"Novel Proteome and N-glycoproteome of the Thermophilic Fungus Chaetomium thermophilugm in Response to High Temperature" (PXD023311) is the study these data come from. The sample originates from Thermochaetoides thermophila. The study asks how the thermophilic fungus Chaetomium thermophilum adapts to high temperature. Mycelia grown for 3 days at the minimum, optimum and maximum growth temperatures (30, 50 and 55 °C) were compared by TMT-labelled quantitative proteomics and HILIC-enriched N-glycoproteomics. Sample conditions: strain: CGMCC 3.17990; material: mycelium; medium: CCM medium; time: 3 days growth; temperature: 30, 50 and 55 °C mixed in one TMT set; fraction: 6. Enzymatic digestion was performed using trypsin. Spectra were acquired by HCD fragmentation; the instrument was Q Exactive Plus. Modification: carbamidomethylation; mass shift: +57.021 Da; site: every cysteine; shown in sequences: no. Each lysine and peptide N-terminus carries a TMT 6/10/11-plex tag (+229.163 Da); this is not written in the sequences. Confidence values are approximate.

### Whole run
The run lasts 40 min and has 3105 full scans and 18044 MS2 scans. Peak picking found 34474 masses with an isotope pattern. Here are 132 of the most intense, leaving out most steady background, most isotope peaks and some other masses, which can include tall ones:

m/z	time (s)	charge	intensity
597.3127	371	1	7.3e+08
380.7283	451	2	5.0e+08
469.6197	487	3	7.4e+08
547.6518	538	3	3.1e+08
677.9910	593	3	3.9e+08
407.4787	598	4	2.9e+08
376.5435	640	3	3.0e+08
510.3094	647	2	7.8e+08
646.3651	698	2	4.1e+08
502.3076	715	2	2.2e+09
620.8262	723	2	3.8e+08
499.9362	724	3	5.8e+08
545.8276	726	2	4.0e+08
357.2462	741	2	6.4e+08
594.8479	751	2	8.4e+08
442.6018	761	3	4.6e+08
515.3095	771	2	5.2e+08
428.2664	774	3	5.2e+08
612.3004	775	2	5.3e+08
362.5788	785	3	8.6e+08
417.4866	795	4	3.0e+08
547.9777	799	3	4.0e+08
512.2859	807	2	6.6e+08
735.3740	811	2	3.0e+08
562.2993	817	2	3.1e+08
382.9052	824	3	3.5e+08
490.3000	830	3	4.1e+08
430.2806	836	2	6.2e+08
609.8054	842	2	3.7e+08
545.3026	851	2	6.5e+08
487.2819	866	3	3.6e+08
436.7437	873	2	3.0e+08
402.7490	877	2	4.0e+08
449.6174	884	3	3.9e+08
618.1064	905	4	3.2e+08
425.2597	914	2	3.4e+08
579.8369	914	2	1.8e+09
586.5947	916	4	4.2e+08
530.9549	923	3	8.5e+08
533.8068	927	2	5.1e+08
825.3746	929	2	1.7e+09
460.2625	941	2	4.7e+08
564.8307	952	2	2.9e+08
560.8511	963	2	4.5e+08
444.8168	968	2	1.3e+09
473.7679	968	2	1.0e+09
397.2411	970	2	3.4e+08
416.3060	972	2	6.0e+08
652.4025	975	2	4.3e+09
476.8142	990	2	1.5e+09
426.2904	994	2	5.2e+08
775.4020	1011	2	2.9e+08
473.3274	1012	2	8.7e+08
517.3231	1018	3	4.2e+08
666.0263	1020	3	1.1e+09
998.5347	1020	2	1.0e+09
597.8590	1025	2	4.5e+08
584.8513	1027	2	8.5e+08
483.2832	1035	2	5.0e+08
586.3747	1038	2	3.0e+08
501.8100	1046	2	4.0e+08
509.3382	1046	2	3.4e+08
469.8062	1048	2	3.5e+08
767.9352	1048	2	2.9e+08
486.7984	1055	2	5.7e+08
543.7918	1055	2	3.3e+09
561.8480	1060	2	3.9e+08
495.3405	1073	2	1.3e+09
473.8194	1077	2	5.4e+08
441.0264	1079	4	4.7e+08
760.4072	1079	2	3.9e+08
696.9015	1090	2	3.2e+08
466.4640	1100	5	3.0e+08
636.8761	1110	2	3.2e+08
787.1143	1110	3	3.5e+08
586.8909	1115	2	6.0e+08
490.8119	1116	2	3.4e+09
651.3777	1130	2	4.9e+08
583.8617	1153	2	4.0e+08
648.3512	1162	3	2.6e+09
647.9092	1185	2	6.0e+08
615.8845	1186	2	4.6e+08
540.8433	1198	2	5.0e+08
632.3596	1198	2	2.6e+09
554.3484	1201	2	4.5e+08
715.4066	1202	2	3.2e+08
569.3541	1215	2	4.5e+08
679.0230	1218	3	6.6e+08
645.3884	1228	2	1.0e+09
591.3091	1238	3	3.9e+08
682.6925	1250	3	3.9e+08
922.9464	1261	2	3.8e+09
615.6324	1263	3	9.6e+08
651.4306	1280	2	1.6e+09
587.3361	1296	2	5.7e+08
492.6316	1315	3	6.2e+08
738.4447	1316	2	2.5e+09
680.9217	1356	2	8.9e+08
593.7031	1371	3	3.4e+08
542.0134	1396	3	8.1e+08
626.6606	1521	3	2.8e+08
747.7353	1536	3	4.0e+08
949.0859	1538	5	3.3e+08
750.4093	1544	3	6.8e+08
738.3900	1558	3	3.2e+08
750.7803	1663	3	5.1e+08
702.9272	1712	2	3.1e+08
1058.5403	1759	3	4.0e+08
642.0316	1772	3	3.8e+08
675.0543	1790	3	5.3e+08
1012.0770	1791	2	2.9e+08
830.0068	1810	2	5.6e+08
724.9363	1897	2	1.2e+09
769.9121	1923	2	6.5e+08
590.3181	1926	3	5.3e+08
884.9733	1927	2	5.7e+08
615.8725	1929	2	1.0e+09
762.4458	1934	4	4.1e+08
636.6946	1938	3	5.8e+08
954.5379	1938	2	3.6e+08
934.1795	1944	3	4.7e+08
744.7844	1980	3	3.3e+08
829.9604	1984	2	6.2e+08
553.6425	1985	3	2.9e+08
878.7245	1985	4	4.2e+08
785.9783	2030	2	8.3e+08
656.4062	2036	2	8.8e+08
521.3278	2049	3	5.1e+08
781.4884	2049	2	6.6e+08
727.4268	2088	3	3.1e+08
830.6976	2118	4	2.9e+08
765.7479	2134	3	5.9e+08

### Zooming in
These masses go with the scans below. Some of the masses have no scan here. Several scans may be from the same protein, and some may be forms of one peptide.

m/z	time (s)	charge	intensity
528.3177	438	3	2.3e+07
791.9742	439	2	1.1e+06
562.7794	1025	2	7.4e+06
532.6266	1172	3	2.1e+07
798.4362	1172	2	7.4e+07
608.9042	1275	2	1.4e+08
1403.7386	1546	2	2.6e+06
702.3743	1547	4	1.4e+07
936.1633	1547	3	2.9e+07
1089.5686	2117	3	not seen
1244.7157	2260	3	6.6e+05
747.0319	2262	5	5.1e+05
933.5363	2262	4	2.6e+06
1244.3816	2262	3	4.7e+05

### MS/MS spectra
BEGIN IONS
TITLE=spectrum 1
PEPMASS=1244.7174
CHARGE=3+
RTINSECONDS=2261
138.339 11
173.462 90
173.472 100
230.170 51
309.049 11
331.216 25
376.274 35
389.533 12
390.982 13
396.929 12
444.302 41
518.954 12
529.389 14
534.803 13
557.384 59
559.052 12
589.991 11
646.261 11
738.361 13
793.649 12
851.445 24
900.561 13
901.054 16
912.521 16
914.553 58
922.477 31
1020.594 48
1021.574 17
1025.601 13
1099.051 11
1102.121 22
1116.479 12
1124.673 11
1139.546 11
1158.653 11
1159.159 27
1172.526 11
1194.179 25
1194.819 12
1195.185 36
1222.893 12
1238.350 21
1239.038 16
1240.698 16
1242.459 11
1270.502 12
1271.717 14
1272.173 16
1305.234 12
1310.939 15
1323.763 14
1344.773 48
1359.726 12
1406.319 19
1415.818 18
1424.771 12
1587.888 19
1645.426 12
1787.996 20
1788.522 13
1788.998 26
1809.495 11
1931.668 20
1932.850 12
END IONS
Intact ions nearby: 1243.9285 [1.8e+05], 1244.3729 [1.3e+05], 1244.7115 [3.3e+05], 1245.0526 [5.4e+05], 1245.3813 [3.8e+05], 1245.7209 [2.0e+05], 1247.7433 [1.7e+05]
Best candidate: TILPEELVQAFKPDYIAPLVLALCSDK with an M+1 precursor, secure
Protein: Peroxisomal hydratase-dehydrogenase-epimerase (CTHT_0039010, G0S3V4, Chaetomium thermophilum)
Ion assignments: y1 = 376.274, y4 = 738.361, y5 = 851.445, y6 = 922.477, y10 = 1344.773, y11 = 1415.818, y24^2+ = 1587.888, b1 = 331.216, b2 = 444.302, b3 = 557.384, b6 = 912.521, b7 = 1025.601, b8 = 1124.673, b10 = 1323.763, b12^2+ = 914.553, b14^2+ = 1020.594, b15^2+ = 1102.121, b16^2+ = 1158.653, b17^2+ = 1194.179, a3 = 529.389, whole tag = 230.170, b16^2+ iso1 = 1159.159

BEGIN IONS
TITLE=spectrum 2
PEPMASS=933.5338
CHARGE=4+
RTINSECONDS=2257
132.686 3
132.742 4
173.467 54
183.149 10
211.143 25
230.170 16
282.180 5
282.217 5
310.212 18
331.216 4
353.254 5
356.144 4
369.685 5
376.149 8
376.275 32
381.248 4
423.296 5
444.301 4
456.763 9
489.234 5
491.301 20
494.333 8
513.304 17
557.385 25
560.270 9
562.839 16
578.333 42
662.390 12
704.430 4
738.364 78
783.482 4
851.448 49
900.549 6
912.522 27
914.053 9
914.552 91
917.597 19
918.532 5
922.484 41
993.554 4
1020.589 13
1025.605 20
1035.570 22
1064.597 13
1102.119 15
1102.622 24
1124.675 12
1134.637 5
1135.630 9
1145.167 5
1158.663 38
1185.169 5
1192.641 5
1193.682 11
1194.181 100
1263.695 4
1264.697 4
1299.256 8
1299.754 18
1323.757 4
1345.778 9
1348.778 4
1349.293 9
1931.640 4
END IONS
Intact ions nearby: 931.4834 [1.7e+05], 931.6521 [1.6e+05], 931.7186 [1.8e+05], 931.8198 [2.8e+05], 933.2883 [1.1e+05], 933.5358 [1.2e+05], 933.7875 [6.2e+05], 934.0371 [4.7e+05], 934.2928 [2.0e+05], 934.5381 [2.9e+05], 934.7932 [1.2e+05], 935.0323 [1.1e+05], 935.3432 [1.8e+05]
Best candidate: TILPEELVQAFKPDYIAPLVLALCSDK, secure
Protein: Peroxisomal hydratase-dehydrogenase-epimerase (CTHT_0039010, G0S3V4, Chaetomium thermophilum)
Ion assignments: y1 = 376.275, y2 = 491.301, y3 = 578.333, y4 = 738.364, y4^2+ = 369.685, y5 = 851.448, y6 = 922.484, y7 = 1035.570, y8 = 1134.637, b1 = 331.216, b2 = 444.301, b3 = 557.385, b5 = 783.482, b6 = 912.522, b7 = 1025.605, b8 = 1124.675, b10 = 1323.757, b12^2+ = 914.552, b14^2+ = 1020.589, b15^2+ = 1102.119, b16^2+ = 1158.663, b17^2+ = 1194.181, b19^2+ = 1299.256, b20^2+ = 1348.778, b17-H2O^2+ = 1185.169, internal LP-CO = 183.149, internal LP = 211.143, internal IAP = 282.180, internal PLV = 310.212, internal PEE = 356.144, internal PDY = 376.149, internal APLV = 381.248, internal PLVL = 423.296, internal PDYI = 489.234, internal PLVLA = 494.333, internal PDYIA = 560.270, internal QAFK = 704.430, whole tag = 230.170, b15^2+ iso1 = 1102.622, b19^2+ iso1 = 1299.754

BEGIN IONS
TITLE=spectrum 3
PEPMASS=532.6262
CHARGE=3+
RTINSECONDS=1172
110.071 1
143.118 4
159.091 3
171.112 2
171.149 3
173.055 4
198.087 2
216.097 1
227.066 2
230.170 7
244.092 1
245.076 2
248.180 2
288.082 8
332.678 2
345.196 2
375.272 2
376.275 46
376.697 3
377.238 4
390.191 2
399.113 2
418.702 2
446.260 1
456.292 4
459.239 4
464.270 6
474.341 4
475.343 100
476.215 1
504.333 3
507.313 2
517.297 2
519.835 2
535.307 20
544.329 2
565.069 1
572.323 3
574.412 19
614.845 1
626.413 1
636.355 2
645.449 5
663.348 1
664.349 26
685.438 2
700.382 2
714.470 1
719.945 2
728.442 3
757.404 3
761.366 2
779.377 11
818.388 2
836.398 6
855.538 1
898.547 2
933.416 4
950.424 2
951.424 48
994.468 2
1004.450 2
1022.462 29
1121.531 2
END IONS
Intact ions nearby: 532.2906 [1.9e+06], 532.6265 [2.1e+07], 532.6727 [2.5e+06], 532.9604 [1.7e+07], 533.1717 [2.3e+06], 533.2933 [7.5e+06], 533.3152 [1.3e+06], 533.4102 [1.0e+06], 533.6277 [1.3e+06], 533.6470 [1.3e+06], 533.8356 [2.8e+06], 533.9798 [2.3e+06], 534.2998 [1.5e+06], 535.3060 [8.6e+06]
Best candidate: FSAEDGDAVVK, secure
Protein: Peroxisomal hydratase-dehydrogenase-epimerase (CTHT_0039010, G0S3V4, Chaetomium thermophilum)
Ion assignments: y1 = 376.275, y2 = 475.343, y3 = 574.412, y4 = 645.449, b1 = 377.238, b2 = 464.270, b3 = 535.307, b4 = 664.349, b5 = 779.377, b6 = 836.398, b7 = 951.424, b8 = 1022.462, b9 = 1121.531, b2-H2O = 446.260, b3-H2O = 517.297, b5-H2O = 761.366, b6-H2O = 818.388, b7-H2O = 933.416, b8-H2O = 1004.450, a3 = 507.313, a4 = 636.355, a8 = 994.468, internal AV-CO = 143.118, internal AV = 171.112, internal DG = 173.055, internal ED-H2O = 227.066, internal GDA = 244.092, internal ED = 245.076, internal DGD = 288.082, whole tag = 230.170

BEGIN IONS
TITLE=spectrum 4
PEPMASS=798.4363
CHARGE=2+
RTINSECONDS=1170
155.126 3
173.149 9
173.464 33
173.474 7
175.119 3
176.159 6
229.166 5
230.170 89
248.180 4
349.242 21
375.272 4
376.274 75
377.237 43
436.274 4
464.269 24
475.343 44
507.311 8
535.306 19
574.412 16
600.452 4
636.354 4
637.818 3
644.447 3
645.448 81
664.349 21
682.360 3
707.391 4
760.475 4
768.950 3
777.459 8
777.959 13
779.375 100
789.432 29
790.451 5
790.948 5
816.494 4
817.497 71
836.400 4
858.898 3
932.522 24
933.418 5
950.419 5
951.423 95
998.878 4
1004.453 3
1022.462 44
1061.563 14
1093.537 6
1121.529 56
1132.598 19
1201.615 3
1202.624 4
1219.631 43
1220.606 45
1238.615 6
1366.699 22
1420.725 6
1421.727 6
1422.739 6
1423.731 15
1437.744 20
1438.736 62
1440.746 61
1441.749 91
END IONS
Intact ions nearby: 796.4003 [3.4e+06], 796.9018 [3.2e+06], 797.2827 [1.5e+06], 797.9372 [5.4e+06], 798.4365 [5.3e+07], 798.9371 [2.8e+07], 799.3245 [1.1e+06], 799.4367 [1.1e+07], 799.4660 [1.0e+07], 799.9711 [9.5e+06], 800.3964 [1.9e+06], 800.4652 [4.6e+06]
Same neutral mass as scan 3, in a different charge state and at about the same time. Shared peaks include scan 3's b6, b7, b8, b9, y1, y2, y3 and y4.
Best candidate: FSAEDGDAVVK, secure
Protein: Peroxisomal hydratase-dehydrogenase-epimerase (CTHT_0039010, G0S3V4, Chaetomium thermophilum)
Ion assignments: y1 = 376.274, y2 = 475.343, y3 = 574.412, y4 = 645.448, y5 = 760.475, y6 = 817.497, y7 = 932.522, y8 = 1061.563, y9 = 1132.598, y10 = 1219.631, b1 = 377.237, b2 = 464.269, b3 = 535.306, b4 = 664.349, b5 = 779.375, b6 = 836.400, b7 = 951.423, b8 = 1022.462, b9 = 1121.529, b10 = 1220.606, y10-H2O = 1201.615, b7-H2O = 933.418, b8-H2O = 1004.453, a1 = 349.242, a2 = 436.274, a3 = 507.311, a4 = 636.354, a9 = 1093.537, precursor-H2O^2+ = 789.432, whole tag = 230.170, y10-H2O iso1 = 1202.624

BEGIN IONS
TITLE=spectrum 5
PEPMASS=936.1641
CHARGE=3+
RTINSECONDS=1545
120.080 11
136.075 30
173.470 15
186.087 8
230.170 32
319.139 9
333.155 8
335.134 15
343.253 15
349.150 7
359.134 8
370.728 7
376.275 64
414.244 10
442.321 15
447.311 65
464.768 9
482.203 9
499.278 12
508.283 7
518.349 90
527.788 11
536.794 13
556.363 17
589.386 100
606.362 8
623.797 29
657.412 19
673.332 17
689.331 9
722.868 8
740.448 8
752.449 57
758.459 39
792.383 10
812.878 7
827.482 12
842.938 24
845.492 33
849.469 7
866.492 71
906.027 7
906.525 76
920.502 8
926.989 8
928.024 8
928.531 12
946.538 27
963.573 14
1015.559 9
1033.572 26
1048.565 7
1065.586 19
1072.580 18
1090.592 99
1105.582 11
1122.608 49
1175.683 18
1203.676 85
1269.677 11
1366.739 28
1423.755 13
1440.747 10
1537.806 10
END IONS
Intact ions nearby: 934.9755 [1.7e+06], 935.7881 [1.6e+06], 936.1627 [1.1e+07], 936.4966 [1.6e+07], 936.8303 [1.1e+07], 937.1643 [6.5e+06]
Best candidate: IVNTTSTSGIYGNFGQANYAAAK, secure
Protein: Peroxisomal hydratase-dehydrogenase-epimerase (CTHT_0039010, G0S3V4, Chaetomium thermophilum)
Ion assignments: y1 = 376.275, y2 = 447.311, y3 = 518.349, y4 = 589.386, y5 = 752.449, y6 = 866.492, y8 = 1065.586, y9 = 1122.608, y10 = 1269.677, y12 = 1440.747, b1 = 343.253, b2 = 442.321, b3 = 556.363, b4 = 657.412, b5 = 758.459, b6 = 845.492, b7 = 946.538, b8 = 1033.572, b9 = 1090.592, b10 = 1203.676, b11 = 1366.739, b12 = 1423.755, b13 = 1537.806, y6-NH3 = 849.469, y7-NH3 = 920.502, y8-NH3 = 1048.565, y9-NH3 = 1105.582, b5-H2O = 740.448, b6-H2O = 827.482, b7-H2O = 928.531, b8-H2O = 1015.559, b9-H2O = 1072.580, a10 = 1175.683, internal GQ = 186.087, internal GNF = 319.139, internal FGQ = 333.155, internal YGN = 335.134, internal ANY = 349.150, internal YGNF = 482.203, immonium F = 120.080, immonium Y = 136.075, whole tag = 230.170

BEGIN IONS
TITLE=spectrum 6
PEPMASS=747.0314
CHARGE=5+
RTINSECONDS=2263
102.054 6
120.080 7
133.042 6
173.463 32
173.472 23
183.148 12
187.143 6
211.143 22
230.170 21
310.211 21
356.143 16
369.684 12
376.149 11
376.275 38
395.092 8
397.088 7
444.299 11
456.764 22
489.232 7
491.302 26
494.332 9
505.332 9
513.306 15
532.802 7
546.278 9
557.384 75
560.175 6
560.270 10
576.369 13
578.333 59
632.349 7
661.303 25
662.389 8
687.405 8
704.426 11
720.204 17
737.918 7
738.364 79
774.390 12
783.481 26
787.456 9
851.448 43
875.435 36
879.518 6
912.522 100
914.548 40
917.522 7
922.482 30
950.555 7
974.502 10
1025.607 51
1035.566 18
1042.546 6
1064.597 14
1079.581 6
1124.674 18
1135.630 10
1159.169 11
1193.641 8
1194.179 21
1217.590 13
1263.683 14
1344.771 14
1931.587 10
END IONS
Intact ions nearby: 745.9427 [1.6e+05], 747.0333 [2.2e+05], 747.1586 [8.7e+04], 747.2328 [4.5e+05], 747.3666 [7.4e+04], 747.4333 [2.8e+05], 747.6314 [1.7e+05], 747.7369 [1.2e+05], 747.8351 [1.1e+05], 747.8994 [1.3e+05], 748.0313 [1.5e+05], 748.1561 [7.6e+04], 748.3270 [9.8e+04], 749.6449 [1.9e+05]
Same neutral mass as scan 2, at another charge and at about the same time. The peaks in common include that scan's y1, y2, y3, y4, y4^2+, y5, y6 and y7.
Best candidate: TILPEELVQAFKPDYIAPLVLALCSDK, secure
Protein: Peroxisomal hydratase-dehydrogenase-epimerase (CTHT_0039010, G0S3V4, Chaetomium thermophilum)
Ion assignments: y1 = 376.275, y2 = 491.302, y3 = 578.333, y4 = 738.364, y4^2+ = 369.684, y5 = 851.448, y6 = 922.482, y7 = 1035.566, y10 = 1344.771, b2 = 444.299, b3 = 557.384, b5 = 783.481, b6 = 912.522, b7 = 1025.607, b8 = 1124.674, b12^2+ = 914.548, b17^2+ = 1194.179, internal LP-CO = 183.148, internal LP = 211.143, internal PLV = 310.211, internal PEE = 356.143, internal PDY = 376.149, internal PDYI = 489.232, internal PLVLA = 494.332, internal FK = 505.332, internal PDYIA = 560.270, internal AFK = 576.369, internal QAFK = 704.426, immonium E = 102.054, immonium F = 120.080, immonium C(cam) = 133.042, whole tag = 230.170

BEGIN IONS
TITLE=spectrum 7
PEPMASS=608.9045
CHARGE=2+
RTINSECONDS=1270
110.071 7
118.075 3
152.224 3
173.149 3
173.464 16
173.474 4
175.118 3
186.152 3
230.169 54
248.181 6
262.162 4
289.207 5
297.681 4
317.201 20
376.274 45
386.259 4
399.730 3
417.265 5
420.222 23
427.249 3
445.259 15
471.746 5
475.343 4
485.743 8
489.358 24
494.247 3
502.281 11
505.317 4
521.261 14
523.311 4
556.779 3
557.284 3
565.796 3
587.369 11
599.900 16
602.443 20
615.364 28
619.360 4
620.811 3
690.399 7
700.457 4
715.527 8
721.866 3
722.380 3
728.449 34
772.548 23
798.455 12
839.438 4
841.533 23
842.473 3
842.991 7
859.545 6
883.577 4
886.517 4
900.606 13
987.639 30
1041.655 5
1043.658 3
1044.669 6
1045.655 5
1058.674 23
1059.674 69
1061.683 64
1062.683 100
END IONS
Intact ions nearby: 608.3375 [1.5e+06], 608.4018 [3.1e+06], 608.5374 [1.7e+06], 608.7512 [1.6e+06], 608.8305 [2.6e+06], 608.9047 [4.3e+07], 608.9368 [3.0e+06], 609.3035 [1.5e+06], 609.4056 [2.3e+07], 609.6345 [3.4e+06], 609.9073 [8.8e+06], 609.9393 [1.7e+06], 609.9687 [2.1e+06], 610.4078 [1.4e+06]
Best candidate: SQGLLLK, secure
Protein: Peroxisomal hydratase-dehydrogenase-epimerase (CTHT_0039010, G0S3V4, Chaetomium thermophilum)
Ion assignments: y1 = 376.274, y2 = 489.358, y3 = 602.443, y4 = 715.527, y5 = 772.548, y6 = 900.606, b1 = 317.201, b2 = 445.259, b3 = 502.281, b4 = 615.364, b5 = 728.449, b6 = 841.533, y6-NH3 = 883.577, b2-H2O = 427.249, a1 = 289.207, a2 = 417.265, a4 = 587.369, a5 = 700.457, precursor-H2O^2+ = 599.900, whole tag = 230.169

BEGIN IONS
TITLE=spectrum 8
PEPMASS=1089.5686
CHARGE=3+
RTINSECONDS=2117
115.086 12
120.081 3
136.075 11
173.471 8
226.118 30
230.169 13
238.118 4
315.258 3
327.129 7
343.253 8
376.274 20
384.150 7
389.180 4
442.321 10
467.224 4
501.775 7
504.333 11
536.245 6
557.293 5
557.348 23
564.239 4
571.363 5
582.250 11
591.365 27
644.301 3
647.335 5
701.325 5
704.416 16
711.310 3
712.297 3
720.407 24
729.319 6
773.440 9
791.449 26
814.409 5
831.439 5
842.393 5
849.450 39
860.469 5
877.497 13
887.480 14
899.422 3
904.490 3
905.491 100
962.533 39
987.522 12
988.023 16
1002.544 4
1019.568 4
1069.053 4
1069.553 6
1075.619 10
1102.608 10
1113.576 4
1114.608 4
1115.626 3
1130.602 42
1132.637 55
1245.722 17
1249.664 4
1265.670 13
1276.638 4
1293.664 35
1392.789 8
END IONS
Best candidate: IVDFSNPQYPTGPNDFLGLLEESQK, secure
Protein: Peroxisomal hydratase-dehydrogenase-epimerase (CTHT_0039010, G0S3V4, Chaetomium thermophilum)
Ion assignments: y1 = 376.274, y2 = 504.333, y3 = 591.365, y4 = 720.407, y5 = 849.450, y6 = 962.533, y7 = 1075.619, y8 = 1132.637, y9 = 1245.722, y10 = 1392.789, y16^2+ = 987.522, y17^2+ = 1069.053, b1 = 343.253, b2 = 442.321, b3 = 557.348, b4 = 704.416, b5 = 791.449, b6 = 905.491, b7 = 1002.544, b8 = 1130.602, b9 = 1293.664, y5-H2O = 831.439, b5-H2O = 773.440, b6-H2O = 887.480, b8-NH3 = 1113.576, b9-NH3 = 1276.638, a1 = 315.258, a6 = 877.497, a8 = 1102.608, a9 = 1265.670, internal PQ = 226.118, internal PND = 327.129, internal GPND = 384.150, internal PQY = 389.180, internal PTGPN = 467.224, internal PTGPND = 582.250, internal PQYPTG = 644.301, immonium F = 120.081, immonium Y = 136.075, whole tag = 230.169, y16^2+ iso1 = 988.023, y17^2+ iso1 = 1069.553

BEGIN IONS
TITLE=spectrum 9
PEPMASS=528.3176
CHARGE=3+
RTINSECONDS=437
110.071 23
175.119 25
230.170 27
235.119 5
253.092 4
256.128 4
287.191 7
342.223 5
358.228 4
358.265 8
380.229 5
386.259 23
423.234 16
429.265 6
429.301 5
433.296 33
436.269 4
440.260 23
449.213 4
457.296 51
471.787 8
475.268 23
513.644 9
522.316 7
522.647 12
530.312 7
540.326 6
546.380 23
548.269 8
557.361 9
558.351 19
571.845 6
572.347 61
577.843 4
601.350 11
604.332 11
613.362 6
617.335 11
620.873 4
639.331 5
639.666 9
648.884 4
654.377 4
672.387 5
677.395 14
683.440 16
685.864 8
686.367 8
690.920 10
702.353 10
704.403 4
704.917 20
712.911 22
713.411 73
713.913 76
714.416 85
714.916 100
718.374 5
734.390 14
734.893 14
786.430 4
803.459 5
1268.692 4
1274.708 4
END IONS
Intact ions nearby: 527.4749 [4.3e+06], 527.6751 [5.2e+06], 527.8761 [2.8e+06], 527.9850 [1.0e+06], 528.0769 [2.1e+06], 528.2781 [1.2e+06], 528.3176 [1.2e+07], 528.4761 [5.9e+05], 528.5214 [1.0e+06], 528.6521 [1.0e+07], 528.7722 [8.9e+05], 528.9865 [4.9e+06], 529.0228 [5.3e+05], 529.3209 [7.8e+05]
Best candidate: GAATAANKPPAR, secure
Protein: Peroxisomal hydratase-dehydrogenase-epimerase (CTHT_0039010, G0S3V4, Chaetomium thermophilum)
Ion assignments: y1 = 175.119, y4 = 440.260, y9^2+ = 577.843, y10^2+ = 613.362, y11^2+ = 648.884, b1 = 287.191, b2 = 358.228, b3 = 429.265, b4 = 530.312, b5 = 601.350, b6 = 672.387, b7 = 786.430, b8^2+ = 572.347, b9^2+ = 620.873, b11^2+ = 704.917, y4-NH3 = 423.234, b6-H2O = 654.377, precursor-H2O^3+ = 522.316, precursor-NH3^3+ = 522.647, whole tag = 230.170

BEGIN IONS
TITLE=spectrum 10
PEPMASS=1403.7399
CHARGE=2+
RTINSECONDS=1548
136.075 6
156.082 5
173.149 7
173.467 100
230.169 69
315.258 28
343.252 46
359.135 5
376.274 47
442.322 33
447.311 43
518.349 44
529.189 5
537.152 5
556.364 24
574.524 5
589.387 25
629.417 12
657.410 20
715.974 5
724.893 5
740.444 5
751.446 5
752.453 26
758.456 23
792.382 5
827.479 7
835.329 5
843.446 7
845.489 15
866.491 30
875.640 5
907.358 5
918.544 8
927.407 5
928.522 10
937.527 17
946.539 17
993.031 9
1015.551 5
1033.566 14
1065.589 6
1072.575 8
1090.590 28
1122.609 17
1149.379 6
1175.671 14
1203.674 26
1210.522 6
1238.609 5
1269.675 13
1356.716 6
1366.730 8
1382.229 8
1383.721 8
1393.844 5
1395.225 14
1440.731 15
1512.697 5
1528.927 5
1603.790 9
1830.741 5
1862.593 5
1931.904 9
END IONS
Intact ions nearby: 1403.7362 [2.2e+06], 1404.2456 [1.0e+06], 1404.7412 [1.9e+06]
Same neutral mass as scan 5, in a different charge state and at about the same time. The peaks in common include scan 5's y3, y4, y5, y6, y8, y9, y10 and y12.
Best candidate: IVNTTSTSGIYGNFGQANYAAAK, secure
Protein: Peroxisomal hydratase-dehydrogenase-epimerase (CTHT_0039010, G0S3V4, Chaetomium thermophilum)
Ion assignments: y1 = 376.274, y2 = 447.311, y3 = 518.349, y4 = 589.387, y5 = 752.453, y6 = 866.491, y7 = 937.527, y8 = 1065.589, y9 = 1122.609, y10 = 1269.675, y11 = 1383.721, y12 = 1440.731, y13 = 1603.790, b1 = 343.252, b2 = 442.322, b3 = 556.364, b4 = 657.410, b5 = 758.456, b6 = 845.489, b7 = 946.539, b8 = 1033.566, b9 = 1090.590, b10 = 1203.674, b11 = 1366.730, b5-H2O = 740.444, b6-H2O = 827.479, b7-H2O = 928.522, b8-H2O = 1015.551, b9-H2O = 1072.575, a1 = 315.258, a4 = 629.417, a7 = 918.544, a10 = 1175.671, precursor-NH3^2+ = 1395.225, immonium Y = 136.075, whole tag = 230.169

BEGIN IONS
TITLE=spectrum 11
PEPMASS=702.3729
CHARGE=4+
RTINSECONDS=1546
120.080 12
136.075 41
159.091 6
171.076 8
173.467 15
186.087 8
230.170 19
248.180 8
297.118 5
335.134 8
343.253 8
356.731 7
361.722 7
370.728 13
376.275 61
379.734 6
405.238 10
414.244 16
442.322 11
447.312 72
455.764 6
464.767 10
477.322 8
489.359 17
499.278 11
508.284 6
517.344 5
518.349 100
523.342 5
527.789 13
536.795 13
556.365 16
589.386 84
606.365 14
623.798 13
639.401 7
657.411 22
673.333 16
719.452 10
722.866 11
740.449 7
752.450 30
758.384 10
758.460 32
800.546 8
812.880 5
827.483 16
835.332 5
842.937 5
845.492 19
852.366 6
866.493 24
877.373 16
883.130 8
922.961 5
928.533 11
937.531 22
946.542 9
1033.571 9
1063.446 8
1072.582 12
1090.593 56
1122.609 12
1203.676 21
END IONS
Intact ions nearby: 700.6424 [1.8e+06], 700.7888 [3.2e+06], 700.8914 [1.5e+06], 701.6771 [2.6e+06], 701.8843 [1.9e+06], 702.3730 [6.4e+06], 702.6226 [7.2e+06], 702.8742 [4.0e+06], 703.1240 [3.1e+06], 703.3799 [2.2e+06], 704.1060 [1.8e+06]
The same neutral mass as scan 10, at another charge and at about the same time. Recurring here: that scan's y1, y2, y3, y4, y5, y6, y7 and y9.
Best candidate: IVNTTSTSGIYGNFGQANYAAAK, secure
Protein: Peroxisomal hydratase-dehydrogenase-epimerase (CTHT_0039010, G0S3V4, Chaetomium thermophilum)
Ion assignments: y1 = 376.275, y2 = 447.312, y3 = 518.349, y4 = 589.386, y5 = 752.450, y6 = 866.493, y7 = 937.531, y9 = 1122.609, b1 = 343.253, b2 = 442.322, b3 = 556.365, b4 = 657.411, b5 = 758.460, b6 = 845.492, b7 = 946.542, b8 = 1033.571, b9 = 1090.593, b10 = 1203.676, b4-H2O = 639.401, b5-H2O = 740.449, b6-H2O = 827.483, b7-H2O = 928.533, b9-H2O = 1072.582, internal GQ = 186.087, internal YGN = 335.134, immonium F = 120.080, immonium Y = 136.075, whole tag = 230.170

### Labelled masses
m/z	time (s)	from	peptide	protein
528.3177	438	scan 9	GAATAANKPPAR	Peroxisomal hydratase-dehydrogenase-epimerase (G0S3V4)
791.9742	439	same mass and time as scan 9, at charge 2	GAATAANKPPAR	Peroxisomal hydratase-dehydrogenase-epimerase (G0S3V4)
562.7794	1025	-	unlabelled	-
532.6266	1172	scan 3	FSAEDGDAVVK	Peroxisomal hydratase-dehydrogenase-epimerase (G0S3V4)
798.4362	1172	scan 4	FSAEDGDAVVK	Peroxisomal hydratase-dehydrogenase-epimerase (G0S3V4)
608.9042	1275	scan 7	SQGLLLK	Peroxisomal hydratase-dehydrogenase-epimerase (G0S3V4)
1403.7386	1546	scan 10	IVNTTSTSGIYGNFGQANYAAAK	Peroxisomal hydratase-dehydrogenase-epimerase (G0S3V4)
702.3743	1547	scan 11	IVNTTSTSGIYGNFGQANYAAAK	Peroxisomal hydratase-dehydrogenase-epimerase (G0S3V4)
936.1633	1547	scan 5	IVNTTSTSGIYGNFGQANYAAAK	Peroxisomal hydratase-dehydrogenase-epimerase (G0S3V4)
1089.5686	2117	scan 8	IVDFSNPQYPTGPNDFLGLLEESQK	Peroxisomal hydratase-dehydrogenase-epimerase (G0S3V4)
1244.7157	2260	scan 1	TILPEELVQAFKPDYIAPLVLALCSDK with an M+1 precursor	Peroxisomal hydratase-dehydrogenase-epimerase (G0S3V4)
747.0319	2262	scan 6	TILPEELVQAFKPDYIAPLVLALCSDK	Peroxisomal hydratase-dehydrogenase-epimerase (G0S3V4)
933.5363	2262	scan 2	TILPEELVQAFKPDYIAPLVLALCSDK	Peroxisomal hydratase-dehydrogenase-epimerase (G0S3V4)
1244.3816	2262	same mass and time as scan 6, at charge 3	TILPEELVQAFKPDYIAPLVLALCSDK	Peroxisomal hydratase-dehydrogenase-epimerase (G0S3V4)

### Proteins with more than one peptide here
- Scans 1, 2, 3, 4, 5, 6, 7, 8, 9, 10 and 11: 6 peptides of Peroxisomal hydratase-dehydrogenase-epimerase (CTHT_0039010, G0S3V4, Chaetomium thermophilum). These scans cover residues 252-258, 275-299, 367-377, 439-461, 496-522 and 766-777 of its 892 residues.